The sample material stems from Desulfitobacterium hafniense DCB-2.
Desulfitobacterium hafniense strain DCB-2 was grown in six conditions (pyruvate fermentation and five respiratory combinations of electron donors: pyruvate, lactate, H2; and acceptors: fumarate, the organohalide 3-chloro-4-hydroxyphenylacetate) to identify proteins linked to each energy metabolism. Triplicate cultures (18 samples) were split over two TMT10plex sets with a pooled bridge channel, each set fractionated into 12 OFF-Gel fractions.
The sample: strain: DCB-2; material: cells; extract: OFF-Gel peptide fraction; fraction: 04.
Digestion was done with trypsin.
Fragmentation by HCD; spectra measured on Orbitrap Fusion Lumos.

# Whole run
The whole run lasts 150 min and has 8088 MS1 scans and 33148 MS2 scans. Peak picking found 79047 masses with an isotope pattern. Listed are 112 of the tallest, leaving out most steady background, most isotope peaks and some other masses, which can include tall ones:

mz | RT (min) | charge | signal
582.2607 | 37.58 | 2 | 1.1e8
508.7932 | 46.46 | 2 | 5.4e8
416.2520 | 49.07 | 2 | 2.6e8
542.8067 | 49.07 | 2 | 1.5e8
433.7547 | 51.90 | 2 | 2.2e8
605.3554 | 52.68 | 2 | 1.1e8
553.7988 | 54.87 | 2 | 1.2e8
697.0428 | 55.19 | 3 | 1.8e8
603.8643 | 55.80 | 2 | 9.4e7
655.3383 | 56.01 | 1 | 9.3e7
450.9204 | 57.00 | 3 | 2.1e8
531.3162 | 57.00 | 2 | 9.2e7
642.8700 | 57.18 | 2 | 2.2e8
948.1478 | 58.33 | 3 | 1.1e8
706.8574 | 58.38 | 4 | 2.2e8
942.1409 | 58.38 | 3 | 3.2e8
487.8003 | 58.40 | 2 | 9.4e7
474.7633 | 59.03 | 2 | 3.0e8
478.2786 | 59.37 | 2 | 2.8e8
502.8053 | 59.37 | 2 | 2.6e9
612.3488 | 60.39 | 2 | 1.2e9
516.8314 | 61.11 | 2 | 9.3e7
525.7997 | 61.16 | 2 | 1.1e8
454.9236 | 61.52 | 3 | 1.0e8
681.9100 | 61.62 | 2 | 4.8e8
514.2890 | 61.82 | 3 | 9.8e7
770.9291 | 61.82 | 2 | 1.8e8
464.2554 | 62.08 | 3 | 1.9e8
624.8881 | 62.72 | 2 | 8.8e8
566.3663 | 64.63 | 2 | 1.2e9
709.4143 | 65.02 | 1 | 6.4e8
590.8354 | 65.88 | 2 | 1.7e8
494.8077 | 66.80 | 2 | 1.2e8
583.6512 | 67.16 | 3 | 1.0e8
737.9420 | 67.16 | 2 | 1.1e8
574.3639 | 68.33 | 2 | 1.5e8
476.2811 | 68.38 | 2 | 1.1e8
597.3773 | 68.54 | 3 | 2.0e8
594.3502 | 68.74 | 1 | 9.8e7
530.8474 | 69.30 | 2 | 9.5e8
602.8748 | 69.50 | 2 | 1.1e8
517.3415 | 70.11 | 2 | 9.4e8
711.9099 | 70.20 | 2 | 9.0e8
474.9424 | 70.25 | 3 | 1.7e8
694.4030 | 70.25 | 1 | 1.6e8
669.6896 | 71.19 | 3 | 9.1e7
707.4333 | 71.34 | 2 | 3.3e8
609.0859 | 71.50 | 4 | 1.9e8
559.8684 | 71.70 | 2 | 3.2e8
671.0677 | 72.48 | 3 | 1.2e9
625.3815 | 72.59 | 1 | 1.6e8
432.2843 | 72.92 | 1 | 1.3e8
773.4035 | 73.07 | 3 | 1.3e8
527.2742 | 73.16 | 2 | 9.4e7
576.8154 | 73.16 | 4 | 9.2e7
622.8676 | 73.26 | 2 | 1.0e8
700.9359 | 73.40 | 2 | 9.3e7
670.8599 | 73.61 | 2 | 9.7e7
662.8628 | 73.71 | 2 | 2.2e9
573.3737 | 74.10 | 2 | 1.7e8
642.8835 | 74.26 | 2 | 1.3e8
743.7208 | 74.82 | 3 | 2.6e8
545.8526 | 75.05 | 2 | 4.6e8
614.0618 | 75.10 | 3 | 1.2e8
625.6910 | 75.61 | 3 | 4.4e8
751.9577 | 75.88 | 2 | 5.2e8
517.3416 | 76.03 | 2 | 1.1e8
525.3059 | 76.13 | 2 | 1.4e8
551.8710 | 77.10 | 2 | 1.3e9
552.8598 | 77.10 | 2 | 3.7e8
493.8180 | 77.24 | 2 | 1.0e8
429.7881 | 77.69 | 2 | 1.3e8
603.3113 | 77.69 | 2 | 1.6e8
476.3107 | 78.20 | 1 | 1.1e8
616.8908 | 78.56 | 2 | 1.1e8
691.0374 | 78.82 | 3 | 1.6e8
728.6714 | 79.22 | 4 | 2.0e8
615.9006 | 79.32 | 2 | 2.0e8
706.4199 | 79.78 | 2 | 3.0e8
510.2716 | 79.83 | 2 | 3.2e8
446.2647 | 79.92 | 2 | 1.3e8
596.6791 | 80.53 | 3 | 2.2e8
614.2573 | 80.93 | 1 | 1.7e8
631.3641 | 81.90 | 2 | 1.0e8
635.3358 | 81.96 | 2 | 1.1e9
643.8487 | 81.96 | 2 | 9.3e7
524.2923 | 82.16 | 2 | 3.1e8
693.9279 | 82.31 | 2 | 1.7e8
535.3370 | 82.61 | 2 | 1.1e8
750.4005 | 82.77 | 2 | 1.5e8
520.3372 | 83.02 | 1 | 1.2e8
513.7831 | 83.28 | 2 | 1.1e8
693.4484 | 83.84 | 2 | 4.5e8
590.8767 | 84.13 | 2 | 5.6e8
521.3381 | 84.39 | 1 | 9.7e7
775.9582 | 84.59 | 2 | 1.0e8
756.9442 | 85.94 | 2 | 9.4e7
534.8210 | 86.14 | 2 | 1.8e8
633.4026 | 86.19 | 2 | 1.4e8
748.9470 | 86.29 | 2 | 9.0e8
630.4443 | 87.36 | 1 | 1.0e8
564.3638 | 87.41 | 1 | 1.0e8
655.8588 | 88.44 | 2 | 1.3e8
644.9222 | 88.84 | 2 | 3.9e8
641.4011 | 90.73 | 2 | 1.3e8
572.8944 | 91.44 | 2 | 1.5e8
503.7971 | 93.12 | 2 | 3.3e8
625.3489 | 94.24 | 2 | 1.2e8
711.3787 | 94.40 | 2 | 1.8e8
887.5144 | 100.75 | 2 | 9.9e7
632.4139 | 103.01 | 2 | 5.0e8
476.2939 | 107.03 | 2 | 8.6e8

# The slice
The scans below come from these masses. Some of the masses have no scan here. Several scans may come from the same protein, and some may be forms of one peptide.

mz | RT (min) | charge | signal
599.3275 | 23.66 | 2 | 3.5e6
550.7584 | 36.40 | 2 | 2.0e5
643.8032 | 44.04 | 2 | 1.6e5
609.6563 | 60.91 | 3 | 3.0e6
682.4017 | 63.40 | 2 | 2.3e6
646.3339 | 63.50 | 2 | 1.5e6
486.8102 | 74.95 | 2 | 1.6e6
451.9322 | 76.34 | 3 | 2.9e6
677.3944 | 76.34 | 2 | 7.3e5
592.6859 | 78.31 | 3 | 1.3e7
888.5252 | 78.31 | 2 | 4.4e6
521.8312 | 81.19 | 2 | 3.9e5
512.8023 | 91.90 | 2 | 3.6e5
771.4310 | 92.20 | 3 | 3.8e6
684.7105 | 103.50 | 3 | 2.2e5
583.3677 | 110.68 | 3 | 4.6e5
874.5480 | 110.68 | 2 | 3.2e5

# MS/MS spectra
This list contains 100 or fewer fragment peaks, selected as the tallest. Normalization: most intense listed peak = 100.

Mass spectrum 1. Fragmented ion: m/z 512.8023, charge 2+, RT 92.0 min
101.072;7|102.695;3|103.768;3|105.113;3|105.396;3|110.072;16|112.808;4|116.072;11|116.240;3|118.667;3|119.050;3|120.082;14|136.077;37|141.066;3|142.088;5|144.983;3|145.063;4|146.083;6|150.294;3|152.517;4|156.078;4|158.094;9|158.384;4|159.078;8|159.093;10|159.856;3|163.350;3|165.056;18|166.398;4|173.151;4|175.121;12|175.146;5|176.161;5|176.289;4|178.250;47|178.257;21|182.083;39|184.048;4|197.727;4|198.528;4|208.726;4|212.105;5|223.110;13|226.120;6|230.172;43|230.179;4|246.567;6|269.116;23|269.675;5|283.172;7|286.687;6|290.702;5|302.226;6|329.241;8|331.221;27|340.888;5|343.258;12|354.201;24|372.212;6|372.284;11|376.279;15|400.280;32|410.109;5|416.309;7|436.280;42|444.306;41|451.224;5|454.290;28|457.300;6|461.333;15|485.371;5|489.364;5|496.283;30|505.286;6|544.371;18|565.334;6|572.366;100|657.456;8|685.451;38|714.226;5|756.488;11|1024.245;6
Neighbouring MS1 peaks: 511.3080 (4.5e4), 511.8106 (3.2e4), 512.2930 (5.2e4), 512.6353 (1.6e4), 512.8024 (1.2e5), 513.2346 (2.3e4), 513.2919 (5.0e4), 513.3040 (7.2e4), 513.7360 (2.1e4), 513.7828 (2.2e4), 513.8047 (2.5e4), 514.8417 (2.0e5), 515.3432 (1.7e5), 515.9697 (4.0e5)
Likeliest peptide: [+229.1629]-TLQLASY 98%
From: Iron-containing alcohol dehydrogenase (Dhaf_2180, B8FSK3)
Assigned peaks:
- 101.072: imm Q
- 136.077: imm Y
- 182.083: y1
- 230.172: whole tag
- 269.116: y2
- 331.221: b1
- 416.309: a2
- 444.306: b2
- 544.371: a3
- 572.366: b3
- 657.456: a4
- 685.451: b4
- 756.488: b5

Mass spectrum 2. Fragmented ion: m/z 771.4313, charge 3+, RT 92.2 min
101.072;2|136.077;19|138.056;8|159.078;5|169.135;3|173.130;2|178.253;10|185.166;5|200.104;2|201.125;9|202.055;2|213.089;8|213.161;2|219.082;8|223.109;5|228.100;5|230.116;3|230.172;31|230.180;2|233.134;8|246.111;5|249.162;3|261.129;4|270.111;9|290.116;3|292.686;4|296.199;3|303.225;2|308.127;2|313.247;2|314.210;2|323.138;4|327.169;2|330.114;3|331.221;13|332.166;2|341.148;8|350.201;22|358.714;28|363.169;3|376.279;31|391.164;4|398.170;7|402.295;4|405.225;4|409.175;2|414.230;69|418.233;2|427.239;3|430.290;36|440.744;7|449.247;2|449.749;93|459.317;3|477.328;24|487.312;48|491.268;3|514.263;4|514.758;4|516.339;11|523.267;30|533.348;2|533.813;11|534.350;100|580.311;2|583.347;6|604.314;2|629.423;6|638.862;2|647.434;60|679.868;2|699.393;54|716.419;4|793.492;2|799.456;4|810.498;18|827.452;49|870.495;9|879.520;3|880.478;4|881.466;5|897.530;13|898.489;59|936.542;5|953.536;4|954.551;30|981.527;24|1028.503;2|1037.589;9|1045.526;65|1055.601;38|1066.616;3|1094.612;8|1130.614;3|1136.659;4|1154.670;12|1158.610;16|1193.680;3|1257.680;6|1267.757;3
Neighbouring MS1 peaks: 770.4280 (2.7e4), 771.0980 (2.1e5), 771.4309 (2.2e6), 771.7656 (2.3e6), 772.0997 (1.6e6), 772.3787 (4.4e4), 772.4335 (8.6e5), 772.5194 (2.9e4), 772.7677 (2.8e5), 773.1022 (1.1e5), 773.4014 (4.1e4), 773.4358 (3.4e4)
Likeliest peptide: [+229.1629]-TVGPDQAM[+15.9949]IVTGSYLGTK[+229.1629] 99%
From: Band 7 protein (Dhaf_3314, B8G2I2)
Assigned peaks:
- 101.072: imm Q
- 136.077: imm Y
- 159.078: int. TG
- 173.130: int. VT-CO
- 185.166: int. IV-CO
- 200.104: int. QA
- 201.125: int. VT
- 213.089: int. PD
- 213.161: int. IV
- 219.082: int. AM[+15.9949]
- 228.100: int. TGS-H2O
- 230.172: whole tag
- 233.134: int. M[+15.9949]I-CO
- 246.111: int. TGS
- 261.129: int. M[+15.9949]I
- 270.111: int. GPD
- 290.116: int. GSY-H2O
- 296.199: int. IVT-H2O
- 303.225: a1
- 308.127: int. GSY
- 314.210: int. IVT
- 331.221: b1
- 332.166: int. AM[+15.9949]I
- 341.148: int. PDQ
- 376.279: y1
- 398.170: int. GPDQ
- 402.295: a2
- 409.175: int. TGSY
- 430.290: b2
- 459.317: a3
- 477.328: y2
- 487.312: b3
- 516.339: y3-H2O
- 534.350: y3
- 629.423: y4-H2O
- 647.434: y4
- 699.393: b5
- 799.456: a6
- 810.498: y5
- 827.452: b6
- 870.495: a7
- 879.520: y6-H2O
- 880.478: b7-H2O
- 881.466: b7-NH3
- 897.530: y6
- 898.489: b7
- 936.542: y7-H2O
- 954.551: y7
- 981.527: b8-CH4SO
- 1028.503: b8-NH3
- 1037.589: y8-H2O
- 1045.526: b8
- 1055.601: y8
- 1094.612: b9-CH4SO
- 1130.614: a9
- 1136.659: y9-H2O
- 1154.670: y9
- 1158.610: b9
- 1193.680: b10-CH4SO
- 1257.680: b10
- 1267.757: y10

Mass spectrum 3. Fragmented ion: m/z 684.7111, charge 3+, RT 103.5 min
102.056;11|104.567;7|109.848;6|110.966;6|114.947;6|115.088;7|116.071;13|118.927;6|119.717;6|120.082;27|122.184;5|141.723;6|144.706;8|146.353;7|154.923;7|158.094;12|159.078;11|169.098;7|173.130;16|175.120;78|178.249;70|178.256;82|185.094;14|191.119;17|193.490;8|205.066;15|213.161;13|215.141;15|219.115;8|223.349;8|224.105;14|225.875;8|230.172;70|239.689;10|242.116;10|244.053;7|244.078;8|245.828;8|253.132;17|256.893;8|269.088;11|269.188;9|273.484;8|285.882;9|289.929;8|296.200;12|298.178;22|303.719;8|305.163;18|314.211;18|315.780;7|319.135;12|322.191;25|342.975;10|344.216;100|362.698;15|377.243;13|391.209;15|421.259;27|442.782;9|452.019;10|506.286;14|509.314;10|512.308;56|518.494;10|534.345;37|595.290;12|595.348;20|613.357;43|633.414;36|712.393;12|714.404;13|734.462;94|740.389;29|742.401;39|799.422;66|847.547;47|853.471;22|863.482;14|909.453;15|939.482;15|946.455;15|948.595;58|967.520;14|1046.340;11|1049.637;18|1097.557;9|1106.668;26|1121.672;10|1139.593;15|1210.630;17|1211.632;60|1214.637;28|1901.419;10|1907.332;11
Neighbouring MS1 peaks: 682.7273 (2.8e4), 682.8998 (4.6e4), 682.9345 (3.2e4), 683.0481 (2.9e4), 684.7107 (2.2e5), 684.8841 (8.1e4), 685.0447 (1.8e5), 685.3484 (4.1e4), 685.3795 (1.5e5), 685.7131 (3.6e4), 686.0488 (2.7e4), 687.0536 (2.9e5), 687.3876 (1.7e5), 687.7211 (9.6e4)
Likeliest peptide: [+229.1629]-NPATEGM[+15.9949]GTTLTVLVFR 99%
From: Protein serine/threonine phosphatase (Dhaf_3847, B8FS75)
Assigned peaks:
- 102.056: imm E
- 120.082: imm F
- 158.094: y1-NH3
- 159.078: int. GT
- 169.098: int. PA
- 175.120: y1
- 205.066: int. GM[+15.9949]
- 213.161: int. VL
- 215.141: int. TL
- 230.172: whole tag
- 296.200: int. LTV-H2O
- 305.163: y2-NH3
- 314.211: int. LTV
- 322.191: y2
- 344.216: b1
- 421.259: y3
- 512.308: b3
- 534.345: y4
- 595.348: b4-H2O
- 613.357: b4
- 633.414: y5
- 714.404: a5
- 734.462: y6
- 742.401: b5
- 799.422: b6
- 847.547: y7
- 939.482: b8-CH4SO
- 946.455: b7
- 948.595: y8
- 1049.637: y9
- 1106.668: y10

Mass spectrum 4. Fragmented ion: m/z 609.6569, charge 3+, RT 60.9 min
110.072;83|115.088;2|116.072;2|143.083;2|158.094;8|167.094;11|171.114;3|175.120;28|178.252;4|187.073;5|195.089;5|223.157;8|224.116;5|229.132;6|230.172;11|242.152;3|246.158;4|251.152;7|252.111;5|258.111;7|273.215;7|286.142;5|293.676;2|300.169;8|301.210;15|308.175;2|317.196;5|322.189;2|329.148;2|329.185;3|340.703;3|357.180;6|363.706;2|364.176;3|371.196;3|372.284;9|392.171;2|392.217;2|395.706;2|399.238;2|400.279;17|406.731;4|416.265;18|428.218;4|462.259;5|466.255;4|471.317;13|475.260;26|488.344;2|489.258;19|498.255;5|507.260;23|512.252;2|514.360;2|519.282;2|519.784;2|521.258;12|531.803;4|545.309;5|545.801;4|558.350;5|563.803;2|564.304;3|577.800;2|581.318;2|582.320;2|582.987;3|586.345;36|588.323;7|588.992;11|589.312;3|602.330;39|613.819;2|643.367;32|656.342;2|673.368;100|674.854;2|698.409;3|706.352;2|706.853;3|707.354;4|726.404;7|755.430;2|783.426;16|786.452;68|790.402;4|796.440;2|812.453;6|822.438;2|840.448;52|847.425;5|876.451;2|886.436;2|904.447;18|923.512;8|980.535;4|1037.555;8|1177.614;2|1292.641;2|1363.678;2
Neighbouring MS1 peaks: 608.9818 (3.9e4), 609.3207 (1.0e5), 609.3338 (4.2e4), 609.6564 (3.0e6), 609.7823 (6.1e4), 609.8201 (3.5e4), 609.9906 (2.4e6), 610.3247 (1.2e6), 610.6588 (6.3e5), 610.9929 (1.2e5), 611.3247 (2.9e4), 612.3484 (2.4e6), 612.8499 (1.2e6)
Likeliest peptide: [+229.1629]-AVADGM[+15.9949]GGHLAGEVAAR 99%
From: Protein serine/threonine phosphatase (Dhaf_3847, B8FS75)
Assigned peaks:
- 110.072: imm H
- 115.088: int. AA-CO
- 143.083: int. AA
- 158.094: y1-NH3
- 167.094: int. GH-CO
- 171.114: int. VA
- 175.120: y1
- 187.073: int. AD
- 195.089: int. GH
- 223.157: int. HL-CO
- 229.132: y2-NH3
- 230.172: whole tag
- 242.152: int. LAG
- 246.158: y2
- 251.152: int. HL
- 252.111: int. GGH
- 258.111: int. AGE
- 273.215: a1
- 286.142: int. VAD
- 300.169: y3-NH3
- 301.210: b1
- 308.175: int. GHL
- 317.196: y3
- 322.189: int. HLA
- 357.180: int. AGEV
- 371.196: int. LAGE
- 372.284: a2
- 399.238: y4-NH3
- 400.279: b2
- 416.265: y4
- 462.259: y9(2+)
- 471.317: b3
- 512.252: b9-H2O(2+)
- 519.282: y11(2+)
- 519.784: y11(2+) iso1
- 521.258: b9(2+)
- 545.309: y5
- 558.350: a4
- 577.800: b10(2+)
- 586.345: b4
- 588.323: precursor-CH4SO(3+)
- 602.330: y6
- 643.367: b5
- 656.342: y7-NH3
- 673.368: y7
- 706.352: b13(2+)
- 726.404: b6-CH4SO
- 783.426: b7-CH4SO
- 786.452: y8
- 790.402: b6
- 840.448: b8-CH4SO
- 847.425: b7
- 876.451: a8
- 886.436: b8-H2O
- 904.447: b8
- 923.512: y9
- 980.535: y10
- 1037.555: y11
- 1177.614: y13-CH4SO
- 1292.641: y14-CH4SO
- 1363.678: y15-CH4SO

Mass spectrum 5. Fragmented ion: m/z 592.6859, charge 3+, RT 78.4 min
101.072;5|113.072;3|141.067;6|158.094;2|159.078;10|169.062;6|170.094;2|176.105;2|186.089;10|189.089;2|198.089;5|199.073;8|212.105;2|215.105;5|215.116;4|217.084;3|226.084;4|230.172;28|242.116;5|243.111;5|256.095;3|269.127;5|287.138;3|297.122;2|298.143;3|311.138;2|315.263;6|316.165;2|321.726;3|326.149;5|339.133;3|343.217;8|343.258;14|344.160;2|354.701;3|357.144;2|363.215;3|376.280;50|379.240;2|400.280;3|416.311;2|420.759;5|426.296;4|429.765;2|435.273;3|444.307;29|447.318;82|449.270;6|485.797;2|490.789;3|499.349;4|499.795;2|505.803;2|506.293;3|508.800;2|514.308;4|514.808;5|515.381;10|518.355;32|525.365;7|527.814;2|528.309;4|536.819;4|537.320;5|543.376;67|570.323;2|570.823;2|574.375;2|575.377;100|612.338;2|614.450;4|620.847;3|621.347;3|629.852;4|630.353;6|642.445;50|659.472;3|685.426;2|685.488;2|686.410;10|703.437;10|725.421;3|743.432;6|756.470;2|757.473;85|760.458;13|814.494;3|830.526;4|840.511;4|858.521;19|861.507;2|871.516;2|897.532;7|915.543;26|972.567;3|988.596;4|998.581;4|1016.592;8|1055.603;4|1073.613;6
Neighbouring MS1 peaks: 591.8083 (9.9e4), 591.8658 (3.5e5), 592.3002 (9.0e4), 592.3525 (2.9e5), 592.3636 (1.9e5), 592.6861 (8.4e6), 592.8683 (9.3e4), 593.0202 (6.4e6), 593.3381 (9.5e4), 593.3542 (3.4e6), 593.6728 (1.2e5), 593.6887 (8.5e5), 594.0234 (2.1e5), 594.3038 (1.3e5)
Likeliest peptide: [+229.1629]-LTVVDTGTGQGAAK[+229.1629] 99%
From: Band 7 protein (Dhaf_3314, B8G2I2)
Assigned peaks:
- 101.072: imm Q
- 141.067: int. TG-H2O
- 158.094: int. GQ-CO
- 159.078: int. TG
- 186.089: int. GQ
- 189.089: int. DT-CO
- 199.073: int. DT-H2O
- 215.105: int. VD
- 217.084: int. DT
- 230.172: whole tag
- 243.111: int. GQG
- 269.127: int. TGQ-H2O
- 287.138: int. TGQ
- 315.263: a1
- 343.258: b1
- 344.160: int. GTGQ
- 376.280: y1
- 416.311: a2
- 426.296: b2-H2O
- 444.307: b2
- 447.318: y2
- 515.381: a3
- 518.355: y3
- 525.365: b3-H2O
- 543.376: b3
- 575.377: y4
- 614.450: a4
- 642.445: b4
- 686.410: y5-NH3
- 703.437: y5
- 743.432: y6-NH3
- 757.473: b5
- 760.458: y6
- 830.526: a6
- 840.511: b6-H2O
- 858.521: b6
- 861.507: y7
- 897.532: b7-H2O
- 915.543: b7
- 988.596: a8
- 998.581: b8-H2O
- 1016.592: b8
- 1055.603: b9-H2O
- 1073.613: b9

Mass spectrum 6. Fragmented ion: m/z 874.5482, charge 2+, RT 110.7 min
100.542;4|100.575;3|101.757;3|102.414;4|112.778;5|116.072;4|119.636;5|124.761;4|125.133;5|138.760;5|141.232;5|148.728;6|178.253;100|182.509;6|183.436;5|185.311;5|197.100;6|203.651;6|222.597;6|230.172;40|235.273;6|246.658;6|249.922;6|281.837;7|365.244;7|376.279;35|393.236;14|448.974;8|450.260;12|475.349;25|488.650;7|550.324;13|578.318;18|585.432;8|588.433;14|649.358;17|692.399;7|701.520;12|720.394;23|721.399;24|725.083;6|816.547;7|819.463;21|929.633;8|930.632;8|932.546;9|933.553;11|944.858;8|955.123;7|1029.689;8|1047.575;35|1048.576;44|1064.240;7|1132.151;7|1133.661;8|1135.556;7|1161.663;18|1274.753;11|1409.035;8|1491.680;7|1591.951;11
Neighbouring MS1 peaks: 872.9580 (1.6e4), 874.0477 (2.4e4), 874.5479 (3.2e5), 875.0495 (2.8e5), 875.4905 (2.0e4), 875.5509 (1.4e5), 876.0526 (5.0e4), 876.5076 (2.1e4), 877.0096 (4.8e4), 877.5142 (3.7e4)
Likeliest peptide: [+229.1629]-YGQAAVLDIIVK[+229.1629] 99%
From: Band 7 protein (Dhaf_3314, B8G2I2)
Assigned peaks:
- 230.172: whole tag
- 365.244: a1
- 376.279: y1
- 393.236: b1
- 450.260: b2
- 475.349: y2
- 550.324: a3
- 578.318: b3
- 588.433: y3
- 649.358: b4
- 692.399: a5
- 701.520: y4
- 720.394: b5
- 816.547: y5
- 819.463: b6
- 929.633: y6
- 930.632: y6 iso1
- 932.546: b7
- 933.553: b7 iso1
- 1047.575: b8
- 1048.576: b8 iso1

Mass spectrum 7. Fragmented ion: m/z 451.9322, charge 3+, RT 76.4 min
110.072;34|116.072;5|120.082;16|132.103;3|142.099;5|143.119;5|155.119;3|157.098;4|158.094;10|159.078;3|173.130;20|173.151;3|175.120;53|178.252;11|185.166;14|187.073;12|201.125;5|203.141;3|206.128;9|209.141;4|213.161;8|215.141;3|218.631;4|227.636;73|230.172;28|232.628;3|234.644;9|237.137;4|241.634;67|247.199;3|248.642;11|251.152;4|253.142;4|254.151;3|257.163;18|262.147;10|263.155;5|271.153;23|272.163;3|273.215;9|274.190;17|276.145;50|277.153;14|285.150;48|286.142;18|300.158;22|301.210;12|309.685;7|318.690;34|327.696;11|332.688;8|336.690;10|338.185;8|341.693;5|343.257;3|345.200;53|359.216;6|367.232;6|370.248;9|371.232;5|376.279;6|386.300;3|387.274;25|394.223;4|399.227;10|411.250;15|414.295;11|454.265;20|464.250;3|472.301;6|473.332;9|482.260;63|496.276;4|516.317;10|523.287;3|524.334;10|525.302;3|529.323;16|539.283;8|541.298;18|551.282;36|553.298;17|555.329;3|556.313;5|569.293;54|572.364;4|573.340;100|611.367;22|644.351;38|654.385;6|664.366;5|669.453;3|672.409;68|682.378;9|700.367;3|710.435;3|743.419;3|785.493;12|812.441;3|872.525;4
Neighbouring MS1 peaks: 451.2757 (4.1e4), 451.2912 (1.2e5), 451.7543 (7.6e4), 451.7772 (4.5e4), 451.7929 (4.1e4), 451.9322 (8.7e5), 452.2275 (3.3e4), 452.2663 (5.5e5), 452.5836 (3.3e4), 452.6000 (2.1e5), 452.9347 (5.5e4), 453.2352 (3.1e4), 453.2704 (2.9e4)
Likeliest peptide: [+229.1629]-DHSLVGELVR 99%
From: Protein serine/threonine phosphatase (Dhaf_3847, B8FS75)
Assigned peaks:
- 110.072: imm H
- 157.098: int. VG
- 158.094: y1-NH3
- 159.078: int. GE-CO
- 173.130: int. SL-CO
- 175.120: y1
- 185.166: int. LV-CO
- 187.073: int. GE
- 201.125: int. SL
- 213.161: int. LV
- 230.172: whole tag
- 232.628: b2-H2O(2+)
- 241.634: b2(2+)
- 257.163: y2-NH3
- 274.190: y2
- 276.145: b3-H2O(2+)
- 285.150: b3(2+)
- 286.142: int. VGE
- 300.158: int. GEL
- 332.688: b4-H2O(2+)
- 338.185: int. HSL
- 341.693: b4(2+)
- 345.200: b1
- 370.248: y3-NH3
- 387.274: y3
- 399.227: int. LVGE
- 454.265: a2
- 464.250: b2-H2O
- 482.260: b2
- 516.317: y4
- 541.298: a3
- 551.282: b3-H2O
- 555.329: y5-H2O
- 556.313: y5-NH3
- 569.293: b3
- 573.340: y5
- 654.385: a4
- 664.366: b4-H2O
- 672.409: y6
- 682.378: b4
- 785.493: y7
- 872.525: y8

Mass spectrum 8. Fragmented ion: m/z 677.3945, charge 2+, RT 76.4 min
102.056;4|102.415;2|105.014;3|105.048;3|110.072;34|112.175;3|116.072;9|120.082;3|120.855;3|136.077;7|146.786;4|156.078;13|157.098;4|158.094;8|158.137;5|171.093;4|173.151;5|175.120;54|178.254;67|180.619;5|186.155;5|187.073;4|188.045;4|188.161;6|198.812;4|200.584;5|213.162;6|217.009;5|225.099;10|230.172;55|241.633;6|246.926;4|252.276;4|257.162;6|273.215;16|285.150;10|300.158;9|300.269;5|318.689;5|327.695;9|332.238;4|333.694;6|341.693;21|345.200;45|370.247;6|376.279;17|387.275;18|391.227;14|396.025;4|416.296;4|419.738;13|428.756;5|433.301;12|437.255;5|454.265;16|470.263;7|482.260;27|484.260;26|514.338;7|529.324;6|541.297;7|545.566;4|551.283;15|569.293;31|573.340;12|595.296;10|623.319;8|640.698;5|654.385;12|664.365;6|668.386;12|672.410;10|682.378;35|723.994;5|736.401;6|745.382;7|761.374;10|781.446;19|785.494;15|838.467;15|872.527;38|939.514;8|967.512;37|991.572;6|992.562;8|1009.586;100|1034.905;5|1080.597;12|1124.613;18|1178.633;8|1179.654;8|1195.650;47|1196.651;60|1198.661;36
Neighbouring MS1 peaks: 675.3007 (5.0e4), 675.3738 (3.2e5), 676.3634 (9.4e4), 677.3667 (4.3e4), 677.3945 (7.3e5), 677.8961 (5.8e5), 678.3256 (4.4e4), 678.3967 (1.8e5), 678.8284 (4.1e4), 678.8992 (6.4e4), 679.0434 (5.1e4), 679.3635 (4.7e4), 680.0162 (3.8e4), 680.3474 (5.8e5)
The same neutral mass as scan 7, in a different charge state and at about the same time. The peaks in common include that scan's b3, b4, y1, y3, y5, y6, y7 and y8.
Likeliest peptide: [+229.1629]-DHSLVGELVR 99%
From: Protein serine/threonine phosphatase (Dhaf_3847, B8FS75)
Assigned peaks:
- 102.056: imm E
- 110.072: imm H
- 157.098: int. VG
- 158.094: y1-NH3
- 175.120: y1
- 187.073: int. GE
- 213.162: int. LV
- 225.099: int. HS
- 230.172: whole tag
- 257.162: y2-NH3
- 300.158: int. GEL
- 345.200: b1
- 370.247: y3-NH3
- 387.275: y3
- 391.227: b5(2+)
- 419.738: b6(2+)
- 437.255: int. HSLV
- 454.265: a2
- 482.260: b2
- 484.260: b7(2+)
- 541.297: a3
- 551.283: b3-H2O
- 569.293: b3
- 573.340: y5
- 654.385: a4
- 664.365: b4-H2O
- 668.386: precursor-H2O(2+)
- 672.410: y6
- 682.378: b4
- 781.446: b5
- 785.494: y7
- 838.467: b6
- 872.527: y8
- 939.514: a7
- 967.512: b7
- 991.572: y9-H2O
- 992.562: y9-NH3
- 1009.586: y9
- 1080.597: b8

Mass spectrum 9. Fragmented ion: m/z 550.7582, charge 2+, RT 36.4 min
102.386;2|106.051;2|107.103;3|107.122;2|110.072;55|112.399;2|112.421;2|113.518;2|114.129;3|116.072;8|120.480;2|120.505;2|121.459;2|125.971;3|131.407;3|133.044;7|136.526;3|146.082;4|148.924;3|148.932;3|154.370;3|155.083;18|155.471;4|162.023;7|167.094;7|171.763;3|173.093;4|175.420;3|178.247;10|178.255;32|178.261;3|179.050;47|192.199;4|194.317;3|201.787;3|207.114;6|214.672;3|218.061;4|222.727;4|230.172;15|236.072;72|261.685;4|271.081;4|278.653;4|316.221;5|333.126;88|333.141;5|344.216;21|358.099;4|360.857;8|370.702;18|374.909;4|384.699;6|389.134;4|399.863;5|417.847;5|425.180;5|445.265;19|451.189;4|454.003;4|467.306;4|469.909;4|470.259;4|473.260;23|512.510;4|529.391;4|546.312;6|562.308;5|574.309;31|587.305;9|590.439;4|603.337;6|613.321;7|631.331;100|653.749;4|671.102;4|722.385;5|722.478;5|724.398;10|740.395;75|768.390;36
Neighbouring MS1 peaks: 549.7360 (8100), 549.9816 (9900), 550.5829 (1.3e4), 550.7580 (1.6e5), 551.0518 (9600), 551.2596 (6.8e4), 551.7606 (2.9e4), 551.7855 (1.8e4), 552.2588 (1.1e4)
Likeliest peptide: [+229.1629]-NETGHPGC[+57.0215] 95%
From: Cytochrome b561 bacterial/Ni-hydrogenase domain-containing protein (Dhaf_4395, B8FVJ8)
Assigned peaks:
- 110.072: imm H
- 133.044: imm C(cam)
- 155.083: int. PG
- 179.050: y1
- 218.061: y2-H2O
- 230.172: whole tag
- 236.072: y2
- 316.221: a1
- 333.126: y3
- 344.216: b1
- 384.699: b5(2+)
- 425.180: int. ETGH
- 445.265: a2
- 473.260: b2
- 546.312: a3
- 574.309: b3
- 603.337: a4
- 613.321: b4-H2O
- 631.331: b4
- 740.395: a5
- 768.390: b5

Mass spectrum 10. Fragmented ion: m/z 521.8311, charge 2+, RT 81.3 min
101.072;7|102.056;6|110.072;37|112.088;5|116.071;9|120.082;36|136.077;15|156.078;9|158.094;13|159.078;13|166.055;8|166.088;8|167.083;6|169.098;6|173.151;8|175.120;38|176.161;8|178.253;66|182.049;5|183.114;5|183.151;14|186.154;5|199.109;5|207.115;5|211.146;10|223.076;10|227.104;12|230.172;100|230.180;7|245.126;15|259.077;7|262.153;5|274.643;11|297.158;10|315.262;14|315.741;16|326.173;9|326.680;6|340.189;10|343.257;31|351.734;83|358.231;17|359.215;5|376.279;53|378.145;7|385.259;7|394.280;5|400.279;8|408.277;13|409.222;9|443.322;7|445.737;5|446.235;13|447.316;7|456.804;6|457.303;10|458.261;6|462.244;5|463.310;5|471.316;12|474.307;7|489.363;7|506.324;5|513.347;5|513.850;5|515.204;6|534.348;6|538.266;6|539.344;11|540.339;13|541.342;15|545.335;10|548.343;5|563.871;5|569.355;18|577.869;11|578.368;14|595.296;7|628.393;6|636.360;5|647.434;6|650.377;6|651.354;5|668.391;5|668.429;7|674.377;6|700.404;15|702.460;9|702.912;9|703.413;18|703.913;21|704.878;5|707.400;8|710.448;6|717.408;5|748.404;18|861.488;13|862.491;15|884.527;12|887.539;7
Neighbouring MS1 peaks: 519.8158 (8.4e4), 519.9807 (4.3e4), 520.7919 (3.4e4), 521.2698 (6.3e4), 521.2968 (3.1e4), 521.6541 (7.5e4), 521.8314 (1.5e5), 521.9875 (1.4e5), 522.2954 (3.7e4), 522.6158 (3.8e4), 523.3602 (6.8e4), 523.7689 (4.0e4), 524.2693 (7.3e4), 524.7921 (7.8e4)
Likeliest peptide: [+229.1629]-LPEVISR 90%
From: Iron-containing alcohol dehydrogenase (Dhaf_2180, B8FSK3)
Assigned peaks:
- 102.056: imm E
- 112.088: imm R-NH3
- 158.094: y1-NH3
- 175.120: y1
- 230.172: whole tag
- 245.126: y2-NH3
- 262.153: y2
- 315.262: a1
- 343.257: b1
- 474.307: y4
- 569.355: b3
- 668.429: b4
- 700.404: y6

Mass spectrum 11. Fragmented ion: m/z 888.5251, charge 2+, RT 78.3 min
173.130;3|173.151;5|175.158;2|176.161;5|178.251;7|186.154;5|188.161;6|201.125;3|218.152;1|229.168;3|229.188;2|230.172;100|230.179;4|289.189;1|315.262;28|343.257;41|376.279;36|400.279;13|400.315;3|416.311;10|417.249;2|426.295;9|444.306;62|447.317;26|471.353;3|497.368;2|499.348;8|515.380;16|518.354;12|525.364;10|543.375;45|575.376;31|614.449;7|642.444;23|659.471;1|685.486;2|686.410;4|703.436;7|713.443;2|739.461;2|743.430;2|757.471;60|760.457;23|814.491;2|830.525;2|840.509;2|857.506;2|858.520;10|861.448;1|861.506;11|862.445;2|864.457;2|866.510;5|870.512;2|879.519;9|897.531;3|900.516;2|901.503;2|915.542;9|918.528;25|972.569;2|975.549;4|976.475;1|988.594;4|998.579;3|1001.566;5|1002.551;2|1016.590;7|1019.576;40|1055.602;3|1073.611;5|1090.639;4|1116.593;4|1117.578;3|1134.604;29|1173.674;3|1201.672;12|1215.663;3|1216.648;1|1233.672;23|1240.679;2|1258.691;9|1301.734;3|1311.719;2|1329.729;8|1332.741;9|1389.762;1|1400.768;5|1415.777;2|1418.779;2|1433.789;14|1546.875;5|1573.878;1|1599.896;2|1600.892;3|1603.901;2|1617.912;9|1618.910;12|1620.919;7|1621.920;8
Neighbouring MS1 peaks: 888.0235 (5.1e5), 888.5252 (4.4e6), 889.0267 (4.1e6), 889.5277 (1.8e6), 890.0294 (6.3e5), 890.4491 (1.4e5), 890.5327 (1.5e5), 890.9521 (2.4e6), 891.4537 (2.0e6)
The same neutral mass as scan 5, at another charge and at about the same time. Recurring here: that scan's b9, y1, y2, y3, y4, y5, y6 and y7.
Likeliest peptide: [+229.1629]-LTVVDTGTGQGAAK[+229.1629] 99%
From: Band 7 protein (Dhaf_3314, B8G2I2)
Assigned peaks:
- 173.130: int. TV-CO
- 201.125: int. TV
- 230.172: whole tag
- 315.262: a1
- 343.257: b1
- 376.279: y1
- 416.311: a2
- 426.295: b2-H2O
- 444.306: b2
- 447.317: y2
- 515.380: a3
- 518.354: y3
- 525.364: b3-H2O
- 543.375: b3
- 575.376: y4
- 614.449: a4
- 642.444: b4
- 686.410: y5-NH3
- 703.436: y5
- 739.461: b5-H2O
- 743.430: y6-NH3
- 757.471: b5
- 760.457: y6
- 830.525: a6
- 840.509: b6-H2O
- 858.520: b6
- 861.506: y7
- 879.519: precursor-H2O(2+)
- 897.531: b7-H2O
- 900.516: y8-H2O
- 901.503: y8-NH3
- 915.542: b7
- 918.528: y8
- 988.594: a8
- 998.579: b8-H2O
- 1001.566: y9-H2O
- 1002.551: y9-NH3
- 1016.590: b8
- 1019.576: y9
- 1055.602: b9-H2O
- 1073.611: b9
- 1116.593: y10-H2O
- 1117.578: y10-NH3
- 1134.604: y10
- 1173.674: a10
- 1201.672: b10
- 1215.663: y11-H2O
- 1216.648: y11-NH3
- 1233.672: y11
- 1240.679: b11-H2O
- 1258.691: b11
- 1301.734: a12
- 1311.719: b12-H2O
- 1329.729: b12
- 1332.741: y12
- 1400.768: b13
- 1415.777: y13-H2O
- 1433.789: y13

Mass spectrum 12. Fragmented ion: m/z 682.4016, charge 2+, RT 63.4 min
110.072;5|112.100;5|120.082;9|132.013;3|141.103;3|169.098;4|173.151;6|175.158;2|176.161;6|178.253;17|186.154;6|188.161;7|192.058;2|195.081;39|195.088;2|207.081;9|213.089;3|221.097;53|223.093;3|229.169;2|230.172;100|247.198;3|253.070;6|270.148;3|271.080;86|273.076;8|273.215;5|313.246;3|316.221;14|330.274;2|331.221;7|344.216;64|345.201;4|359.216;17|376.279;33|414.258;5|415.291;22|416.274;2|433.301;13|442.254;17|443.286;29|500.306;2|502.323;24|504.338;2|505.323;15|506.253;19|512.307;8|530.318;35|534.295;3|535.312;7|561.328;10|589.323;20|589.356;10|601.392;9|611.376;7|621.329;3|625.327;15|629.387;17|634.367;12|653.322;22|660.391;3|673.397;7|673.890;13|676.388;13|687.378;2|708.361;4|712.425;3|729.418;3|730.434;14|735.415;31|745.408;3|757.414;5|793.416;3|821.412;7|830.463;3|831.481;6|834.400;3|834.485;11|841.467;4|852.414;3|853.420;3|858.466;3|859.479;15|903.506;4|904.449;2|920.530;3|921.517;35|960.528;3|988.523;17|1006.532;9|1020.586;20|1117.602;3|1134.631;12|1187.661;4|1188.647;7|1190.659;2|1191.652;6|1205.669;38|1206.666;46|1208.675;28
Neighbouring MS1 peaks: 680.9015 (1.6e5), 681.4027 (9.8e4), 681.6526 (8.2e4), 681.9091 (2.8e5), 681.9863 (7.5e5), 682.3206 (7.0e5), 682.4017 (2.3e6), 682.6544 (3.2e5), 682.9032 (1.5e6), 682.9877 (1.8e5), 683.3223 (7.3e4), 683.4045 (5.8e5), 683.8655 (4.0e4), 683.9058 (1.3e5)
Likeliest peptide: no peptide assigned

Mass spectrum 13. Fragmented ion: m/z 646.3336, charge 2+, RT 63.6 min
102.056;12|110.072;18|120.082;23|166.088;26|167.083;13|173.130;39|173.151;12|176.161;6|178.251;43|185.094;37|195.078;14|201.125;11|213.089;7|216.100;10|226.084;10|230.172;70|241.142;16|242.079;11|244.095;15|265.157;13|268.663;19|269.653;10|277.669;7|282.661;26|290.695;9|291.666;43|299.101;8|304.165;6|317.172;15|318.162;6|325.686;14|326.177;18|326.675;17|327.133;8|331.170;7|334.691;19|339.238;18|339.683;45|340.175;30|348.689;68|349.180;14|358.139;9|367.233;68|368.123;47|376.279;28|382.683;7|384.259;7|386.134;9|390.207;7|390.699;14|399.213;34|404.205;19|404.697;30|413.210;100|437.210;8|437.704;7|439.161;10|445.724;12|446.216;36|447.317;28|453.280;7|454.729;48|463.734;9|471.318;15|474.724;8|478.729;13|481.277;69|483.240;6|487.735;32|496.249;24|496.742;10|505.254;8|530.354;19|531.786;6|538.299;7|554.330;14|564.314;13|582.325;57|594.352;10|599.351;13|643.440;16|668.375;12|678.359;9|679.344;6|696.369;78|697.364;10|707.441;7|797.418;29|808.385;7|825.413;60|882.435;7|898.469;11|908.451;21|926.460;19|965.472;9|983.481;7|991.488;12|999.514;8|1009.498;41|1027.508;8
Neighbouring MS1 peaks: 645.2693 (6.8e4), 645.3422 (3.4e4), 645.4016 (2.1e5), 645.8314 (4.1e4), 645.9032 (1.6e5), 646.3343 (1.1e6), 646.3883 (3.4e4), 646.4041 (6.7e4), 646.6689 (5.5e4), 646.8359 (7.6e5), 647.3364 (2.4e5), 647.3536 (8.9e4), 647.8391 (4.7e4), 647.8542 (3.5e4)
Likeliest peptide: [+229.1629]-HNTNETTVF 99%
From: Transcriptional regulator, MarR family (Dhaf_2084, B8FRY3)
Assigned peaks:
- 102.056: imm E
- 110.072: imm H
- 120.082: imm F
- 166.088: y1
- 173.130: int. TV-CO
- 201.125: int. TV
- 216.100: int. NT
- 226.084: int. NE-H2O
- 230.172: whole tag
- 244.095: int. NE
- 265.157: y2
- 339.238: a1
- 339.683: b4-H2O(2+)
- 340.175: b4-NH3(2+)
- 348.689: b4(2+)
- 367.233: b1
- 404.205: b5-H2O(2+)
- 404.697: b5-NH3(2+)
- 413.210: b5(2+)
- 453.280: a2
- 454.729: b6-H2O(2+)
- 463.734: b6(2+)
- 481.277: b2
- 505.254: b7-H2O(2+)
- 554.330: a3
- 564.314: b3-H2O
- 582.325: b3
- 668.375: a4
- 678.359: b4-H2O
- 679.344: b4-NH3
- 696.369: b4
- 797.418: a5
- 808.385: b5-NH3
- 825.413: b5
- 898.469: a6
- 908.451: b6-H2O
- 926.460: b6
- 999.514: a7
- 1009.498: b7-H2O
- 1027.508: b7

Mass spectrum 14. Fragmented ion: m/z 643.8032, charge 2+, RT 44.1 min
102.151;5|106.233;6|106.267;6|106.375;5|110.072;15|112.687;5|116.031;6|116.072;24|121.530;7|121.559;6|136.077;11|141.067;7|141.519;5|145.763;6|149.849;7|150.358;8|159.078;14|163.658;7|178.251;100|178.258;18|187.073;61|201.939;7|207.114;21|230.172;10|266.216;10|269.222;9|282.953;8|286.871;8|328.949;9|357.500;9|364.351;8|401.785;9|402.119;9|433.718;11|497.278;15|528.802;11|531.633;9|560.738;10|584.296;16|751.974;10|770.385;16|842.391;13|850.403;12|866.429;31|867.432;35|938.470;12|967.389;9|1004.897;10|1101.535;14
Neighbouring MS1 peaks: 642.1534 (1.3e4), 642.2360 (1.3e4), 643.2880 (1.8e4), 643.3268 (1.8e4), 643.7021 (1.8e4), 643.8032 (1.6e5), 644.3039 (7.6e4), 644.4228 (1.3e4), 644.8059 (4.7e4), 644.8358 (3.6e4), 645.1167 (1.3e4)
Likeliest peptide: no confident match

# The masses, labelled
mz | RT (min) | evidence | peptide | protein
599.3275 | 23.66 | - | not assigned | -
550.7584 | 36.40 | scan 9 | [+229.1629]-NETGHPGC[+57.0215] | Cytochrome b561 bacterial/Ni-hydrogenase domain-containing protein (B8FVJ8)
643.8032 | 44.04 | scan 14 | not assigned | -
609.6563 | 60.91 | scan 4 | [+229.1629]-AVADGM[+15.9949]GGHLAGEVAAR | Protein serine/threonine phosphatase (B8FS75)
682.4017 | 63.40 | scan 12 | not assigned | -
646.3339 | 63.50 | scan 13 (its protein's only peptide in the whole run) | [+229.1629]-HNTNETTVF | Transcriptional regulator, MarR family (B8FRY3) (rests on one peptide)
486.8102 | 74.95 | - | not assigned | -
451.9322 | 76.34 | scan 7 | [+229.1629]-DHSLVGELVR | Protein serine/threonine phosphatase (B8FS75)
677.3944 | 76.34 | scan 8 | [+229.1629]-DHSLVGELVR | Protein serine/threonine phosphatase (B8FS75)
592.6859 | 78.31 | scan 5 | [+229.1629]-LTVVDTGTGQGAAK[+229.1629] | Band 7 protein (B8G2I2)
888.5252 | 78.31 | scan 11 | [+229.1629]-LTVVDTGTGQGAAK[+229.1629] | Band 7 protein (B8G2I2)
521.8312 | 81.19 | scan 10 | [+229.1629]-LPEVISR | Iron-containing alcohol dehydrogenase (B8FSK3)
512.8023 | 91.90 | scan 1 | [+229.1629]-TLQLASY | Iron-containing alcohol dehydrogenase (B8FSK3)
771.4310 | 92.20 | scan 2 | [+229.1629]-TVGPDQAM[+15.9949]IVTGSYLGTK[+229.1629] | Band 7 protein (B8G2I2)
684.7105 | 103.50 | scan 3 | [+229.1629]-NPATEGM[+15.9949]GTTLTVLVFR | Protein serine/threonine phosphatase (B8FS75)
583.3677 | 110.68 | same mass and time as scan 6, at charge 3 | [+229.1629]-YGQAAVLDIIVK[+229.1629] | Band 7 protein (B8G2I2)
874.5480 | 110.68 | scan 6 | [+229.1629]-YGQAAVLDIIVK[+229.1629] | Band 7 protein (B8G2I2)

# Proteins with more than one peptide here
- Scans 1 and 10: 2 peptides of Iron-containing alcohol dehydrogenase (Dhaf_2180, B8FSK3). These scans cover residues 12-18 and 37-43 of its 405 residues.
- Scans 2, 5, 6 and 11: 3 peptides of Band 7 protein (Dhaf_3314, B8G2I2). These scans cover residues 28-45, 404-415 and 434-447 of its 495 residues.
- Scans 3, 4, 7 and 8: 3 peptides of Protein serine/threonine phosphatase (Dhaf_3847, B8FS75). These scans cover residues 30-46, 89-105 and 133-142 of its 239 residues.